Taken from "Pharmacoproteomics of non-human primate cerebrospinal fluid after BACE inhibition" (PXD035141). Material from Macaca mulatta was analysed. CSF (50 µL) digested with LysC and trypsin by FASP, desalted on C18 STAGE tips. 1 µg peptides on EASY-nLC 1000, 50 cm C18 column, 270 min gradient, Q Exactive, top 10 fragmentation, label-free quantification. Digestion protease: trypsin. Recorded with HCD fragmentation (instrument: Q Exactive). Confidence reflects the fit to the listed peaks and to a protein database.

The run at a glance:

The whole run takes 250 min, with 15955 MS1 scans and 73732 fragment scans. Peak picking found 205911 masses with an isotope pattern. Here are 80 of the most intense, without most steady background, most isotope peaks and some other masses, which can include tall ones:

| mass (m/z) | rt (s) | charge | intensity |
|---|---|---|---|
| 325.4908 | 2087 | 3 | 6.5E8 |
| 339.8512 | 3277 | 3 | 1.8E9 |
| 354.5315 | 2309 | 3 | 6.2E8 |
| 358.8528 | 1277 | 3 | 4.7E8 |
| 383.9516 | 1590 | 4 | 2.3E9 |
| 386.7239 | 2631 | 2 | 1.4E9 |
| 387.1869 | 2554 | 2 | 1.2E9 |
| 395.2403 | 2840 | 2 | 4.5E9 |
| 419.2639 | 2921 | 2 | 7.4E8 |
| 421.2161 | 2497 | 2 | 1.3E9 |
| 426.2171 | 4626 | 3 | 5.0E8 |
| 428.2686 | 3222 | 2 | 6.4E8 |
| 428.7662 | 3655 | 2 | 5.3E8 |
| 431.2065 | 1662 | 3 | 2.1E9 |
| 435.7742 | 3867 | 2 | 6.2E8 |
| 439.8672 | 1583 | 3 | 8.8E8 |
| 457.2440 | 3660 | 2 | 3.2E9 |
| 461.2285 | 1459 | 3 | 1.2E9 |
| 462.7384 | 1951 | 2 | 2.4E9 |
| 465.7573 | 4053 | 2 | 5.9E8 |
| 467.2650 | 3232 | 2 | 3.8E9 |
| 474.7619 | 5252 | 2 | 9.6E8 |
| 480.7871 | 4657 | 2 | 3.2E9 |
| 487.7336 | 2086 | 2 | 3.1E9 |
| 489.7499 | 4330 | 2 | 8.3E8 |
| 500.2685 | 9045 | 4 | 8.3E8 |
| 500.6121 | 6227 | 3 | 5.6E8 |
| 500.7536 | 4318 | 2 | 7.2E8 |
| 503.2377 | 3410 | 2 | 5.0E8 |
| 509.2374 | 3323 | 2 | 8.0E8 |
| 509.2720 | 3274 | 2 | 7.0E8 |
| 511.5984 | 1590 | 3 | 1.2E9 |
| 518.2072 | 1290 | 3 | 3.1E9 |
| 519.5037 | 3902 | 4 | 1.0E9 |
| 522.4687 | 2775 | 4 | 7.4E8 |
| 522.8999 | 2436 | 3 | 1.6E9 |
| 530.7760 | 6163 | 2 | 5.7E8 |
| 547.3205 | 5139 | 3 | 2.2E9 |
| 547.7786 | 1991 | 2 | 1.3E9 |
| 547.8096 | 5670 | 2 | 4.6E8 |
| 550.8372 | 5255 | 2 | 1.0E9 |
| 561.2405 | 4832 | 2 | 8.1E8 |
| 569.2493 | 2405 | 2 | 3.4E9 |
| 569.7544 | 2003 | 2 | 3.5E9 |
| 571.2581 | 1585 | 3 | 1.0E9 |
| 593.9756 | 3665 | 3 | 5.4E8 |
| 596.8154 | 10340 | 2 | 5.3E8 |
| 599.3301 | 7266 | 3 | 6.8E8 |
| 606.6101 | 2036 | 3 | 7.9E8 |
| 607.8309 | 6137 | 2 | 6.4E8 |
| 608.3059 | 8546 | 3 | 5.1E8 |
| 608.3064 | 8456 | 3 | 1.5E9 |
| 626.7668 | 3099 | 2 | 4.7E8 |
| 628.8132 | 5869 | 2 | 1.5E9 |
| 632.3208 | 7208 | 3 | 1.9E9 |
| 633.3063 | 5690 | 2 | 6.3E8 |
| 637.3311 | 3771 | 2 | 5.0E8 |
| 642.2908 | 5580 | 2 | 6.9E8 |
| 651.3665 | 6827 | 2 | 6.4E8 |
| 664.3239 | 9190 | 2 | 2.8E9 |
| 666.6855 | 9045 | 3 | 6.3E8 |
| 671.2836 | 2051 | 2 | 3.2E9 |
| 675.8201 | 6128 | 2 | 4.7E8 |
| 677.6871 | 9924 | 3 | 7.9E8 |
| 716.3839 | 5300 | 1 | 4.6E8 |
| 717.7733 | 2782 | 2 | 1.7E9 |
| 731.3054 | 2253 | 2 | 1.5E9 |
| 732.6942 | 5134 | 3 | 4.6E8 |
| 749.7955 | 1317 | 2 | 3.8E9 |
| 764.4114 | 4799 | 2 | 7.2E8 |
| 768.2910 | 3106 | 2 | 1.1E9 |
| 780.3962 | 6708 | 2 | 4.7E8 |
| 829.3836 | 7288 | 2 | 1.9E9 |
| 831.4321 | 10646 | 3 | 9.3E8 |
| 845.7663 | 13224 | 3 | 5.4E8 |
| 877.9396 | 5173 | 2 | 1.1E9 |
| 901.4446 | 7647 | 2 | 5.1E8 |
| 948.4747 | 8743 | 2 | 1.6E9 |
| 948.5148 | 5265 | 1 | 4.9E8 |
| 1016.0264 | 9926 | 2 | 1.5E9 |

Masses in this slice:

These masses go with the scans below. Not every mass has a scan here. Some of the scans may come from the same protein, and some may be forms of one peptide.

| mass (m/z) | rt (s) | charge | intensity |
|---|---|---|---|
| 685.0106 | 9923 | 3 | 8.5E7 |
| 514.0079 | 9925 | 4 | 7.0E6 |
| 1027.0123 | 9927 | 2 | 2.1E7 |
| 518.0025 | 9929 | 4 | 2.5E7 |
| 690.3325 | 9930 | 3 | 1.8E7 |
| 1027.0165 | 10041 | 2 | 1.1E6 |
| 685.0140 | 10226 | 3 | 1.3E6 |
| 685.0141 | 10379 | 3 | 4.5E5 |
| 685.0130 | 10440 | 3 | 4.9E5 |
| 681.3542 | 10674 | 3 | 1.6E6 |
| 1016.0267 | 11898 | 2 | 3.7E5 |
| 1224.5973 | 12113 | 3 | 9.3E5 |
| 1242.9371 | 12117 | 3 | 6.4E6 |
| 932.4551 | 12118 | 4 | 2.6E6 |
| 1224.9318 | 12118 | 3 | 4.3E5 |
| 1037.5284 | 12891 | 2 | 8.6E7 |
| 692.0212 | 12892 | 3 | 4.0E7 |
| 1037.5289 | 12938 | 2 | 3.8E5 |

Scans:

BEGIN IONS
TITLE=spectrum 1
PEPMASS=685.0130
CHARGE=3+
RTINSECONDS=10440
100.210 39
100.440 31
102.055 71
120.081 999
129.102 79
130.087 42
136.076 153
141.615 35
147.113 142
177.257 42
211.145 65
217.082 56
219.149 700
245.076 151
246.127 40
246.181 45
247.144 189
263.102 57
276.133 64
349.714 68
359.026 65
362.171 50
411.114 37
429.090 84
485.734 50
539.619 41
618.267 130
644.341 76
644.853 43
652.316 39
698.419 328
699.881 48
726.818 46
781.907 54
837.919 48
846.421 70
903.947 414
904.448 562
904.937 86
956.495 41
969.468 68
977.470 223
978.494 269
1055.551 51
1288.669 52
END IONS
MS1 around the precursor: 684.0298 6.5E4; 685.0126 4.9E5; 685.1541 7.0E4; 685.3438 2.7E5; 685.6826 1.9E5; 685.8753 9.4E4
Fragment matches:
ion	m/z
imm. E	102.055
imm. F	120.081
y1-H2O	129.102
y1-NH3	130.087
y1	147.113
internal-PL	211.145
internal-DE-CO	217.082
a2	219.149
internal-DE	245.076
y2	246.181
b2	247.144
internal-FD	263.102
internal-FQ	276.133
y6^2	349.714
b3	362.171
y6	698.419
y13^2	781.907
y14-NH3^2	837.919
y15^2	903.947
y15^2+i	904.448
y16^2	977.470
y8	978.494
Proposed peptides: {"VFDEFQPLVEEPQNLVK and a sodium ion in place of a proton (+21.982 Da), position not fixed by the fragments": 0.90}
Source protein: Albumin (ALB, Q28522)

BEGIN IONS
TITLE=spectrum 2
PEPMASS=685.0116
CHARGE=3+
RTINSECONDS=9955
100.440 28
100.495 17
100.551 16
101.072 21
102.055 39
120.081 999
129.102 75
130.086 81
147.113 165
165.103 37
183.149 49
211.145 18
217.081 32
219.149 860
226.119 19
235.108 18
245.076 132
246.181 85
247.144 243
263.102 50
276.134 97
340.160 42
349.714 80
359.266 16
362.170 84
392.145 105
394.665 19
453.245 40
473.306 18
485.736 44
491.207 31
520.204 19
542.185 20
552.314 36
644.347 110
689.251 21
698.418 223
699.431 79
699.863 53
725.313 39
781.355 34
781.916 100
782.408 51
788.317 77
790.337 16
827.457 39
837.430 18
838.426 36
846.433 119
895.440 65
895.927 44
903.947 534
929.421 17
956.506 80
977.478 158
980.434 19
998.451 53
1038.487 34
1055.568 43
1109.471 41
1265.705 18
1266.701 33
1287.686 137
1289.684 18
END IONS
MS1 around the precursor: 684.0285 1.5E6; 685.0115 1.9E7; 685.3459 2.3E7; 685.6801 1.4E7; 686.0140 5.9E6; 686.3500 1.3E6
Fragment matches: -
Proposed peptides: unassigned

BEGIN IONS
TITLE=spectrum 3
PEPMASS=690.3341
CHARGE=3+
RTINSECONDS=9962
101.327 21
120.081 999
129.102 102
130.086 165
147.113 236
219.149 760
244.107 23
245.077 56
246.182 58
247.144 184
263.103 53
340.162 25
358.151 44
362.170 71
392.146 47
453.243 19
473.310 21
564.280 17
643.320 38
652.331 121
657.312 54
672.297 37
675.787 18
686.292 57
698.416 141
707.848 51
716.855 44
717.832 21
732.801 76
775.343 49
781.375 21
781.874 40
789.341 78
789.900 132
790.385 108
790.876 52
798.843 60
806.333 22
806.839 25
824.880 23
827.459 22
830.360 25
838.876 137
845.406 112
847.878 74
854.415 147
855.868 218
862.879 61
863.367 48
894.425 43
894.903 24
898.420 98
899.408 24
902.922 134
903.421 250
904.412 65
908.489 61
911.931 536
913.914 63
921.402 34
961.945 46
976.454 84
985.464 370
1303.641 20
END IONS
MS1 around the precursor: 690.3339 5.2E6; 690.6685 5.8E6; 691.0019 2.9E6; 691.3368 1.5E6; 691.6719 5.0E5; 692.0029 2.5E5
Relative to scan 1, this peptide measures about 15.96 Da heavier. Recurring here: that scan's b2, b3, y1, y2 and y6. Shifted by that mass, divided by the ion's charge: that scan's y13^2 to 789.900, y15^2 to 911.931, y16^2 to 985.464.
Fragment matches:
ion	m/z
imm. F	120.081
y1-H2O	129.102
y1-NH3	130.086
y1	147.113
a2	219.149
internal-DE	245.077
y2	246.182
b2	247.144
internal-FD	263.103
internal-PQN	340.162
b3	362.170
internal-FDE	392.146
internal-PQNL	453.243
y4	473.310
y11-H2O^2	643.320
y11^2	652.331
y16^3	657.312
y6	698.416
y12-NH3^2	707.848
y13-NH3^2	781.375
y13^2	789.900
y7	827.459
y14-H2O^2	845.406
y14^2	854.415
y15-H2O^2	902.922
y15-NH3^2	903.421
y15^2	911.931
y16^2	985.464
y11	1303.641
Proposed peptides: {"VFDEFQPLVEEPQNLVK, carrying a calcium ion in place of two protons (+37.947 Da) at an undetermined site": 0.90}
Source protein: Albumin (ALB, Q28522)

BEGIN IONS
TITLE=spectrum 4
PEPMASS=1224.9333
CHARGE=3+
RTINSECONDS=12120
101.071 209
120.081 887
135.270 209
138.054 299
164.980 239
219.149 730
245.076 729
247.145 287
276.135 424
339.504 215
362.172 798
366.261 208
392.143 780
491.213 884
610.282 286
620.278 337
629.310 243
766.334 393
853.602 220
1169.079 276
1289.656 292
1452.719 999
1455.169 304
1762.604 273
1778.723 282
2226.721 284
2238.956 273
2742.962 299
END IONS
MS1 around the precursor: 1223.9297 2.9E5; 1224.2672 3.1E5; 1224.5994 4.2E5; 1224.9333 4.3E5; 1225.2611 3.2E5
Fragment matches:
ion	m/z
imm. Q	101.071
imm. F	120.081
a2	219.149
internal-DE	245.076
b2	247.145
internal-FQ	276.135
b3	362.172
internal-FDE	392.143
b4	491.213
b5-H2O	620.278
b6	766.334
y19^2	1169.079
y24^2	1452.719
Proposed peptides: {"VFDEFQPLVEEPQNLVKQNC[Carbamidomethyl]ELFEQLGEYK as its M+3 isotope": 0.60}
Source protein: Albumin (ALB, Q28522), if the peptide is right

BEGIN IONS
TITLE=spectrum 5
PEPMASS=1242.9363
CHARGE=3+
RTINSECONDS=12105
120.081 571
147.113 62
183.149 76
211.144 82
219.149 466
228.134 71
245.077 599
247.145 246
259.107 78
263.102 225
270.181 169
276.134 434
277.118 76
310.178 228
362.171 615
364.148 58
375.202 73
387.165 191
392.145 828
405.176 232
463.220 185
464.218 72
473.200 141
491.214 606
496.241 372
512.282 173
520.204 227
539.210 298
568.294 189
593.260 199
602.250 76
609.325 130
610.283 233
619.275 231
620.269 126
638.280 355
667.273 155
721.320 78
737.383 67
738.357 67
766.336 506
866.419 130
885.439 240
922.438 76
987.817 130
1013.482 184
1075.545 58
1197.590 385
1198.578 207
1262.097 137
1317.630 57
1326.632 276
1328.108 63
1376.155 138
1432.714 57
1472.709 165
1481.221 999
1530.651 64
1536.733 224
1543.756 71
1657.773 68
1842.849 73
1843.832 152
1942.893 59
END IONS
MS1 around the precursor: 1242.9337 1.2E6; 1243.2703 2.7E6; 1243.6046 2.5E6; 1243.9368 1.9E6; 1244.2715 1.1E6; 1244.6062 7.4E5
Relative to scan 3, the neutral mass is about 1657.81 Da heavier. Shared peaks include that scan's b2, b3 and y1. Moved by the same mass, divided by the ion's charge: scan 3's y11^2 to 1481.221 (y24^2 here).
Fragment matches:
ion	m/z
imm. F	120.081
y1	147.113
internal-PL-CO	183.149
internal-PL	211.144
a2	219.149
internal-NL	228.134
internal-DE	245.077
b2	247.145
internal-EF-H2O	259.107
internal-FD	263.102
internal-FQ	276.134
internal-EF	277.118
y2	310.178
b3	362.171
internal-EFQ-H2O	387.165
internal-FDE	392.145
internal-EFQ	405.176
a4	463.220
b4-H2O	473.200
b4	491.214
y4	496.241
internal-DEFQ	520.204
internal-FDEF	539.210
internal-PLVEE	568.294
y5	609.325
a5	610.283
b5-H2O	620.269
b5	638.280
y6	737.383
b6	766.336
y7	866.419
y8	1013.482
b9	1075.545
y19^2	1197.590
y20^2	1262.097
y21-H2O^2	1317.630
y21^2	1326.632
y22^2	1376.155
y23^2	1432.714
y24-NH3^2	1472.709
y24^2	1481.221
y25-NH3^2	1536.733
y13	1657.773
y14	1842.849
Proposed peptides: {"VFDEFQPLVEEPQNLVK[Carbamidomethyl]QNC[Carbamidomethyl]ELFEQLGEYK": 0.85}
Source protein: Albumin (ALB, Q28522)

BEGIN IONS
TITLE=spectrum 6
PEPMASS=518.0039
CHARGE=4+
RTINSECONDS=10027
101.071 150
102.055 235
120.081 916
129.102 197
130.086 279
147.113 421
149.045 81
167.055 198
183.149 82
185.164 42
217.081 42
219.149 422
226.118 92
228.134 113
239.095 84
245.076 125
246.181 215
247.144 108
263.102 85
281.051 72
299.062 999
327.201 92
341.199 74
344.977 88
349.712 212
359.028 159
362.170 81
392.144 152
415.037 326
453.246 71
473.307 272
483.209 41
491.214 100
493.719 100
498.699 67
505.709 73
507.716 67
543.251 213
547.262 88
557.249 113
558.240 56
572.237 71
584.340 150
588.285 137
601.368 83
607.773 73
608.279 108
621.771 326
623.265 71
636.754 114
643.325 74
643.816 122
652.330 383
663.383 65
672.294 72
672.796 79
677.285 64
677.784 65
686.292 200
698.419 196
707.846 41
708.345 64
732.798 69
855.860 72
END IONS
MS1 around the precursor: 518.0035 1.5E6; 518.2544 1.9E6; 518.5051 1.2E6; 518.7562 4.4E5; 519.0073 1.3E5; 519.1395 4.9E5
The same neutral mass as scan 3, in a different charge state. Recurring here: scan 3's b2, b3, y1, y2, y4, y6 and y11^2.
Fragment matches:
ion	m/z
imm. Q	101.071
imm. E	102.055
imm. F	120.081
y1-H2O	129.102
y1-NH3	130.086
y1	147.113
internal-DE-CO	217.081
a2	219.149
internal-QP	226.118
internal-NL	228.134
internal-DE	245.076
y2	246.181
b2	247.144
internal-FD	263.102
internal-NLV	327.201
y6-NH3^2	341.199
y6^2	349.712
b3	362.170
internal-FDE	392.144
internal-PQNL	453.246
y4	473.307
b4	491.214
y9^2	547.262
y5-NH3	584.340
y5	601.368
y11-H2O^2	643.325
y11-NH3^2	643.816
y11^2	652.330
y6	698.419
y12-NH3^2	707.846
y12-NH3^2+i	708.345
Proposed peptides: {"VFDEFQPLVEEPQNLVK, carrying a calcium ion in place of two protons (+37.947 Da) at an undetermined site": 0.90}
Source protein: Albumin (ALB, Q28522)

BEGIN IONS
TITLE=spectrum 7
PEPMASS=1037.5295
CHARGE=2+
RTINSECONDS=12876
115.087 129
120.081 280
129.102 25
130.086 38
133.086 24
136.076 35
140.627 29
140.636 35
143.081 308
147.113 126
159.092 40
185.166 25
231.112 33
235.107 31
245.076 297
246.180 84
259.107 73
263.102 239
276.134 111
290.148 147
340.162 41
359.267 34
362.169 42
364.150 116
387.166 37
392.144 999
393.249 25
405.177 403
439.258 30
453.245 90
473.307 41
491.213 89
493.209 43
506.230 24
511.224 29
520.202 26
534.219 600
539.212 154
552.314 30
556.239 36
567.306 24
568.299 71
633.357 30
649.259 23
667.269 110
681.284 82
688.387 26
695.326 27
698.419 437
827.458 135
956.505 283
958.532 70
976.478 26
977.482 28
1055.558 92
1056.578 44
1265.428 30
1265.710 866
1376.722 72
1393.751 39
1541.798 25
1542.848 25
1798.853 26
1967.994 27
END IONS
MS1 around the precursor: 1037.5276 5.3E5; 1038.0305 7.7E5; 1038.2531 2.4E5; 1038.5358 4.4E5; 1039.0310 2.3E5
Relative to scan 6, this peptide measures about 5.06 Da heavier. Shared peaks include scan 6's y1, y2, y4 and y6.
Fragment matches:
ion	m/z
a1	115.087
imm. F	120.081
y1-H2O	129.102
y1-NH3	130.086
b1	143.081
y1	147.113
internal-FD-CO	235.107
internal-DE	245.076
y2	246.180
internal-FD	263.102
internal-FQ	276.134
b2	290.148
internal-PQN	340.162
y3	359.267
b3-H2O	387.166
internal-FDE	392.144
b3	405.177
internal-PQNL	453.245
y4	473.307
internal-DEFQ	520.202
b4	534.219
internal-FDEF	539.212
internal-PQNLV	552.314
internal-PLVEE	568.299
y11^2	633.357
b5	681.284
y12-H2O^2	688.387
y6	698.419
y7	827.458
y8	956.505
y9	1055.558
y11	1265.710
y12-NH3	1376.722
y12	1393.751
Proposed peptides: {"[Carbamyl]-VFDEFQPLVEEPQNLVK": 0.90}
Source protein: Albumin (ALB, Q28522)

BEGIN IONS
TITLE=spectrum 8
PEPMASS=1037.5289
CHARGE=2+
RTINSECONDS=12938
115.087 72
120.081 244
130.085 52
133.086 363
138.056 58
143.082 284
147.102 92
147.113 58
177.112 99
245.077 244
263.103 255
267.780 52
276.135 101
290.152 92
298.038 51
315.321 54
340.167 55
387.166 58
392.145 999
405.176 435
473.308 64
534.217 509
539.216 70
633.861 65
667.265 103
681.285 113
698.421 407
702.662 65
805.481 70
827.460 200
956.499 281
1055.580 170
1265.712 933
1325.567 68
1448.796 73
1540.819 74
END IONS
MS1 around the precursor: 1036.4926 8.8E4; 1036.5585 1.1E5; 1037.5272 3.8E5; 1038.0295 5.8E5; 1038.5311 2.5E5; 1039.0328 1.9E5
The same precursor as scan 7. Recurring here: scan 7's b5, y1, y4, y6, y7, y8, y9 and y11.
Fragment matches:
ion	m/z
a1	115.087
imm. F	120.081
y1-NH3	130.085
b1	143.082
y1	147.113
internal-DE	245.077
internal-FD	263.103
internal-FQ	276.135
b2	290.152
b3-H2O	387.166
internal-FDE	392.145
b3	405.176
y4	473.308
b4	534.217
internal-FDEF	539.216
b5	681.285
y6	698.421
y7	827.460
y8	956.499
y9	1055.580
y11	1265.712
y13	1540.819
Proposed peptides: {"[Carbamyl]-VFDEFQPLVEEPQNLVK": 0.90}
Source protein: Albumin (ALB, Q28522)

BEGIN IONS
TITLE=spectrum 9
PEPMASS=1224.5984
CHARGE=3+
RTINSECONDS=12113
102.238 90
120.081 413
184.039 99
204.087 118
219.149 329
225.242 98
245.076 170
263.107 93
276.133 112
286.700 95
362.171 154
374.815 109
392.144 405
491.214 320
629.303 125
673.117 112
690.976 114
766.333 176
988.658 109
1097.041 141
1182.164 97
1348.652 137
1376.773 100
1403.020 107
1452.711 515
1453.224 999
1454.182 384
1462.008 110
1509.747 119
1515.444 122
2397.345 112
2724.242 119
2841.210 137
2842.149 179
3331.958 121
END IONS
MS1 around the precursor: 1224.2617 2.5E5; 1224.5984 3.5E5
Fragment matches:
ion	m/z
imm. F	120.081
a2	219.149
b3	362.171
internal-FDE	392.144
b4	491.214
b6	766.333
y24^2	1452.711
y24^2+i	1453.224
Proposed peptides: {"VFDEFQPLVEEPQNLVKQNC[Carbamidomethyl]ELFEQLGEYK as its M+2 isotope": 0.45, "VFDEFQPLVEEPQN[Deamidated]LVKQNC[Carbamidomethyl]ELFEQLGEYK as its M+1 isotope": 0.05}
The extra dalton could be deamidation or an isotope peak.
Source protein: Albumin (ALB, Q28522), if the peptide is right

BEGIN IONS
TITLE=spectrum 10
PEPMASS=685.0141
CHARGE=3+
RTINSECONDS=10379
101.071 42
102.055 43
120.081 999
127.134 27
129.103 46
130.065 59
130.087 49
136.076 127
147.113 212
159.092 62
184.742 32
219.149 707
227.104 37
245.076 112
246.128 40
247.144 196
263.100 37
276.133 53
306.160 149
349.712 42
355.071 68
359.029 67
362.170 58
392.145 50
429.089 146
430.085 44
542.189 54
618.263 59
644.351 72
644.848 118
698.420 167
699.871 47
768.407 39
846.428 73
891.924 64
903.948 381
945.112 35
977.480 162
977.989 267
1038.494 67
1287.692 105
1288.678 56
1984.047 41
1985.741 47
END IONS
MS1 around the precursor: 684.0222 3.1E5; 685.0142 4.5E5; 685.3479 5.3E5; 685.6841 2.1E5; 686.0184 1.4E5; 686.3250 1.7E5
Fragment matches:
ion	m/z
imm. Q	101.071
imm. E	102.055
imm. F	120.081
y1-H2O	129.103
y1-NH3	130.087
y1	147.113
a2	219.149
internal-EP	227.104
internal-DE	245.076
b2	247.144
internal-FD	263.100
internal-FQ	276.133
y6^2	349.712
b3	362.170
internal-FDE	392.145
y11^2	644.351
y6	698.420
y12-NH3^2	699.871
y14^2	846.428
y15^2	903.948
y16^2	977.480
y16^2+i	977.989
y11	1287.692
Proposed peptides: {"VFDEFQPLVEEPQNLVK + a sodium ion in place of a proton (+21.982 Da) (site open)": 0.40}
Source protein: Albumin (ALB, Q28522), if the peptide is right

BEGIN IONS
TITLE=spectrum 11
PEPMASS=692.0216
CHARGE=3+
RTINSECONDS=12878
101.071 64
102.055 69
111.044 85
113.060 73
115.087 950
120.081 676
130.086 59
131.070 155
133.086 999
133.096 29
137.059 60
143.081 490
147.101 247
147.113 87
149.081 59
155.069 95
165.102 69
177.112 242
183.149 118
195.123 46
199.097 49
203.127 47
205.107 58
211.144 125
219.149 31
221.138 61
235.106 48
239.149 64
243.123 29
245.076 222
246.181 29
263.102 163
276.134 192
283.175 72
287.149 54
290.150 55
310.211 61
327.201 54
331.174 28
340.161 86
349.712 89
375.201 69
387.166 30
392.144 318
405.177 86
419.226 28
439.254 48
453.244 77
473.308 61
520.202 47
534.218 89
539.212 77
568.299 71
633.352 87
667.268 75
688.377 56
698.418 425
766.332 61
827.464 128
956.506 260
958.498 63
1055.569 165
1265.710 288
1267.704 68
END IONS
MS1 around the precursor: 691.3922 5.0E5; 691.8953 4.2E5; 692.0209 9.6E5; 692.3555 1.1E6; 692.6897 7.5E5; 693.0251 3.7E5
The same neutral mass as scan 8, in a different charge state. The peaks in common include that scan's b4, y1, y4, y6, y7, y8, y9 and y11.
Fragment matches:
ion	m/z
imm. Q	101.071
imm. E	102.055
a1	115.087
imm. F	120.081
y1-NH3	130.086
b1	143.081
y1	147.113
internal-PL-CO	183.149
internal-PL	211.144
internal-FD-CO	235.106
internal-DE	245.076
y2	246.181
internal-FD	263.102
internal-FQ	276.134
b2	290.150
internal-PLV	310.211
internal-NLV	327.201
internal-PQN	340.161
y6^2	349.712
b3-H2O	387.166
internal-FDE	392.144
b3	405.177
internal-PLVE	439.254
internal-PQNL	453.244
y4	473.308
internal-DEFQ	520.202
b4	534.218
internal-FDEF	539.212
internal-PLVEE	568.299
y11^2	633.352
y12-H2O^2	688.377
y6	698.418
y7	827.464
y8	956.506
y9	1055.569
y11	1265.710
Proposed peptides: {"[Carbamyl]-VFDEFQPLVEEPQNLVK": 0.85}
Source protein: Albumin (ALB, Q28522)

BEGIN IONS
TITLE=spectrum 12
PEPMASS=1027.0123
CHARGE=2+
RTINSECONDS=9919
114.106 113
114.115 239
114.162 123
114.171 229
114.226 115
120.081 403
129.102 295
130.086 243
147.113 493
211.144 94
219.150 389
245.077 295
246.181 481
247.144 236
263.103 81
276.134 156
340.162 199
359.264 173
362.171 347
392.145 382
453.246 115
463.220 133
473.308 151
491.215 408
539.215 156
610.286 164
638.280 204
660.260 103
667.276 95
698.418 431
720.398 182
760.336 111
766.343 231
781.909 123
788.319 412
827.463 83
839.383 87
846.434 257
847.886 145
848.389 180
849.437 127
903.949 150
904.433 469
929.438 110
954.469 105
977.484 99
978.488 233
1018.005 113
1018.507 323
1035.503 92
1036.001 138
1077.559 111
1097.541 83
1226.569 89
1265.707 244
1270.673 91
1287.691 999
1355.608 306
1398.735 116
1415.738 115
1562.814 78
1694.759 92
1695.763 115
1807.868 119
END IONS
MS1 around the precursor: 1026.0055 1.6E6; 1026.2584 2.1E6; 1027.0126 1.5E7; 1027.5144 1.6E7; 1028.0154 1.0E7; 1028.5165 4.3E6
Same neutral mass as scan 1, at another charge, but 9 min earlier. Shared peaks include that scan's b3, y1, y2, y6, y8, y13^2, y15^2 and y16^2.
Fragment matches:
ion	m/z
imm. F	120.081
y1-H2O	129.102
y1-NH3	130.086
y1	147.113
internal-PL	211.144
a2	219.150
internal-DE	245.077
y2	246.181
b2	247.144
internal-FD	263.103
internal-FQ	276.134
internal-PQN	340.162
y3	359.264
b3	362.171
internal-FDE	392.145
internal-PQNL	453.246
a4	463.220
y4	473.308
b4	491.215
internal-FDEF	539.215
a5	610.286
b5	638.280
y6	698.418
b6	766.343
y13^2	781.909
y7	827.463
y14^2	846.434
y15^2	903.949
y16^2	977.484
y8	978.488
p-H2O^2	1018.005
p-NH3^2	1018.507
y9	1077.559
b10	1226.569
y11-NH3	1270.673
y11	1287.691
b11	1355.608
y12-NH3	1398.735
y12	1415.738
y13	1562.814
b14	1694.759
b14+i	1695.763
b15	1807.868
Proposed peptides: {"VFDEFQPLVEEPQNLVK with a sodium ion in place of a proton (+21.982 Da) (unlocalised)": 0.90}
Source protein: Albumin (ALB, Q28522)

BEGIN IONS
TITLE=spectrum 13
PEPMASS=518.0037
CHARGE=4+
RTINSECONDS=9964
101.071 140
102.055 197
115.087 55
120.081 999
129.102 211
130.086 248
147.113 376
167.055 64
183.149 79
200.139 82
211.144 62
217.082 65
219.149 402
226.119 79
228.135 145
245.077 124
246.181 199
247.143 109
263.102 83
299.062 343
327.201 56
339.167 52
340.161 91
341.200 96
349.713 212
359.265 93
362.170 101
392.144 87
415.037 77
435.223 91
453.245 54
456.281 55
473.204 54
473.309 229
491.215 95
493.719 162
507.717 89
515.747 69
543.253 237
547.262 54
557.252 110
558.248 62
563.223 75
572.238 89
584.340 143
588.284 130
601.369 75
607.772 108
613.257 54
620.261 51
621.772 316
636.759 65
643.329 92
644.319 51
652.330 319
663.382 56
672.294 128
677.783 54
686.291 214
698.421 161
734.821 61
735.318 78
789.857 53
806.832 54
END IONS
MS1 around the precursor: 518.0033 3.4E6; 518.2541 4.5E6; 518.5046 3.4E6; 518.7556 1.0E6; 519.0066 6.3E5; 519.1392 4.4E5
The same precursor as scan 6. Shared peaks include that scan's y1, y2, y4, y5, y6, y6^2, y9^2 and y11^2.
Fragment matches:
ion	m/z
imm. Q	101.071
imm. E	102.055
imm. F	120.081
y1-H2O	129.102
y1-NH3	130.086
y1	147.113
internal-PL-CO	183.149
internal-NL-CO	200.139
internal-PL	211.144
internal-DE-CO	217.082
a2	219.149
internal-QP	226.119
internal-NL	228.135
internal-DE	245.077
y2	246.181
b2	247.143
internal-FD	263.102
internal-NLV	327.201
internal-PQN	340.161
y6-NH3^2	341.200
y6^2	349.713
y3	359.265
b3	362.170
internal-FDE	392.144
internal-PQNL	453.245
y4-NH3	456.281
b4-H2O	473.204
y4	473.309
b4	491.215
y9^2	547.262
y5-NH3	584.340
y5	601.369
y11-H2O^2	643.329
y11^2	652.330
y6	698.421
Proposed peptides: {"VFDEFQPLVEEPQNLVK with a calcium ion in place of two protons (+37.947 Da); the site is not settled": 0.90}
Source protein: Albumin (ALB, Q28522)

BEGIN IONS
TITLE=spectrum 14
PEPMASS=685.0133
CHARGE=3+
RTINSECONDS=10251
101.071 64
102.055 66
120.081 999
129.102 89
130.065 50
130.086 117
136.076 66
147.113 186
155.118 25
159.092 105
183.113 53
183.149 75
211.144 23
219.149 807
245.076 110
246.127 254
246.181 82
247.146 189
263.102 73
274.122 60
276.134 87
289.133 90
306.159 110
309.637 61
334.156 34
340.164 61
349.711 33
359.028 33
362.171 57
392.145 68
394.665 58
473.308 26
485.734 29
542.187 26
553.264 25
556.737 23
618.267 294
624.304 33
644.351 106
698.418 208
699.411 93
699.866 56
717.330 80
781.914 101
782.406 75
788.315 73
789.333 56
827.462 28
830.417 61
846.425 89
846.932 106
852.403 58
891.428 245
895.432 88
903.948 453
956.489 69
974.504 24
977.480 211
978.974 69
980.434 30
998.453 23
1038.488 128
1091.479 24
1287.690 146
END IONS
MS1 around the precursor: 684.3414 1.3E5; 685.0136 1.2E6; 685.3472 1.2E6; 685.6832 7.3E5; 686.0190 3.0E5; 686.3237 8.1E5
Fragment matches: -
Proposed peptides: not identified

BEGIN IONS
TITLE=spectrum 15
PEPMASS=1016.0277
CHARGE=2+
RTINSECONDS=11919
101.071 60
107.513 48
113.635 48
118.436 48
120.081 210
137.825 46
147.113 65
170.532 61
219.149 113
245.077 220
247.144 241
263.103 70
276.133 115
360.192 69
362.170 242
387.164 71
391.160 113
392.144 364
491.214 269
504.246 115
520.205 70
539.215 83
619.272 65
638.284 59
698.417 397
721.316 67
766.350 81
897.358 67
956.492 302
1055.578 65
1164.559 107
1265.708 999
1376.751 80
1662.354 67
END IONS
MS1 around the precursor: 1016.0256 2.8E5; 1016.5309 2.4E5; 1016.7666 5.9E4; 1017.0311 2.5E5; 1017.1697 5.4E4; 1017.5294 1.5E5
Against scan 12, the neutral mass is about 21.97 Da lighter. The peaks in common include that scan's b2, b3, b4, b5, b6, y1 and y6. Shifted by that mass: that scan's y9 to 1055.578, y11 to 1265.708.
Fragment matches:
ion	m/z
imm. Q	101.071
imm. F	120.081
y1	147.113
a2	219.149
internal-DE	245.077
b2	247.144
internal-FD	263.103
internal-FQ	276.133
b3	362.170
internal-FDE	392.144
b4	491.214
internal-DEFQ	520.205
internal-FDEF	539.215
b5	638.284
y6	698.417
b6	766.350
y8	956.492
y9	1055.578
y11	1265.708
y12-NH3	1376.751
Proposed peptides: {"VFDEFQPLVEEPQNLVK": 0.99}
Source protein: Albumin (ALB, Q28522)

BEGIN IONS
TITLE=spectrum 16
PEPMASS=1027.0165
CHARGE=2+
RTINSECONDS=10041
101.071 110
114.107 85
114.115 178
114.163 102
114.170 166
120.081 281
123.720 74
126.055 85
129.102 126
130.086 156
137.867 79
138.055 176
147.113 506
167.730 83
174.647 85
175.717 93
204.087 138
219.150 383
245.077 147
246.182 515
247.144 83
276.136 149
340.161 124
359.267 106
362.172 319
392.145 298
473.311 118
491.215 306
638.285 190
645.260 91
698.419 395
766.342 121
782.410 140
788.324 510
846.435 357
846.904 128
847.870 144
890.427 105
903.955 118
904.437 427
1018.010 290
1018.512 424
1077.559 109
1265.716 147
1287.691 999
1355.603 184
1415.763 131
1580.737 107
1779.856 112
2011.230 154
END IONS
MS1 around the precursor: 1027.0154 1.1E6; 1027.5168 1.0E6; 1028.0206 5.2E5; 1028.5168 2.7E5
The same neutral mass as scan 1, in a different charge state, but 7 min earlier. Shared peaks include scan 1's b2, b3, y1, y2, y6 and y15^2.
Fragment matches:
ion	m/z
imm. Q	101.071
imm. F	120.081
y1-H2O	129.102
y1-NH3	130.086
y1	147.113
a2	219.150
internal-DE	245.077
y2	246.182
b2	247.144
internal-FQ	276.136
internal-PQN	340.161
y3	359.267
b3	362.172
internal-FDE	392.145
y4	473.311
b4	491.215
b5	638.285
y6	698.419
b6	766.342
y14^2	846.435
y15^2	903.955
p-H2O^2	1018.010
p-NH3^2	1018.512
y9	1077.559
y11	1287.691
b11	1355.603
y12	1415.763
b13	1580.737
Proposed peptides: {"VFDEFQPLVEEPQNLVK + a sodium ion in place of a proton (+21.982 Da) (site open)": 0.90}
Source protein: Albumin (ALB, Q28522)

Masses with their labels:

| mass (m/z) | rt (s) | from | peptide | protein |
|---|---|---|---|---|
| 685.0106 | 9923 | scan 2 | unassigned | - |
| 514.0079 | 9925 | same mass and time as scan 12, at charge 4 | VFDEFQPLVEEPQNLVK with a sodium ion in place of a proton (+21.982 Da) (unlocalised) | ALB |
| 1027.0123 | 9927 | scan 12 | VFDEFQPLVEEPQNLVK with a sodium ion in place of a proton (+21.982 Da); the site is not settled | ALB |
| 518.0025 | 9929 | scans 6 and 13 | VFDEFQPLVEEPQNLVK + a calcium ion in place of two protons (+37.947 Da) (site open) | ALB |
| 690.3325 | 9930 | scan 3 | VFDEFQPLVEEPQNLVK + a calcium ion in place of two protons (+37.947 Da) (site open) | ALB |
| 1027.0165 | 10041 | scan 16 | VFDEFQPLVEEPQNLVK with a sodium ion in place of a proton (+21.982 Da) (unlocalised) | ALB |
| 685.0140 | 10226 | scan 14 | unassigned | - |
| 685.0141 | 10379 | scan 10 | VFDEFQPLVEEPQNLVK and a sodium ion in place of a proton (+21.982 Da), position not fixed by the fragments (only a guess) | ALB, if the peptide is right |
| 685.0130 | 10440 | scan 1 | VFDEFQPLVEEPQNLVK with a sodium ion in place of a proton (+21.982 Da); the site is not settled | ALB |
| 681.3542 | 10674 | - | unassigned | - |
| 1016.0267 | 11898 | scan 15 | VFDEFQPLVEEPQNLVK | ALB |
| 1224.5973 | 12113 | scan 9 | VFDEFQPLVEEPQNLVKQNC[Carbamidomethyl]ELFEQLGEYK as its M+2 isotope (only a guess) | ALB, if the peptide is right |
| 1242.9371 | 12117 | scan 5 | VFDEFQPLVEEPQNLVK[Carbamidomethyl]QNC[Carbamidomethyl]ELFEQLGEYK | ALB |
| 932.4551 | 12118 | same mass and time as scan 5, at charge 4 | VFDEFQPLVEEPQNLVK[Carbamidomethyl]QNC[Carbamidomethyl]ELFEQLGEYK | ALB |
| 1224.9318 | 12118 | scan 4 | VFDEFQPLVEEPQNLVKQNC[Carbamidomethyl]ELFEQLGEYK as its M+3 isotope (uncertain) | ALB, if the peptide is right |
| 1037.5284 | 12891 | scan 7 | [Carbamyl]-VFDEFQPLVEEPQNLVK | ALB |
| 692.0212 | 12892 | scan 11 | [Carbamyl]-VFDEFQPLVEEPQNLVK | ALB |
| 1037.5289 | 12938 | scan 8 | [Carbamyl]-VFDEFQPLVEEPQNLVK | ALB |

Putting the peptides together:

- Scans 1, 3, 5, 6, 7, 8, 11, 12, 13, 15 and 16: 2 peptides of Albumin (ALB, Q28522). These scans cover residues 389-418 of its 600 residues. Scans 4, 9 and 10 may belong here too.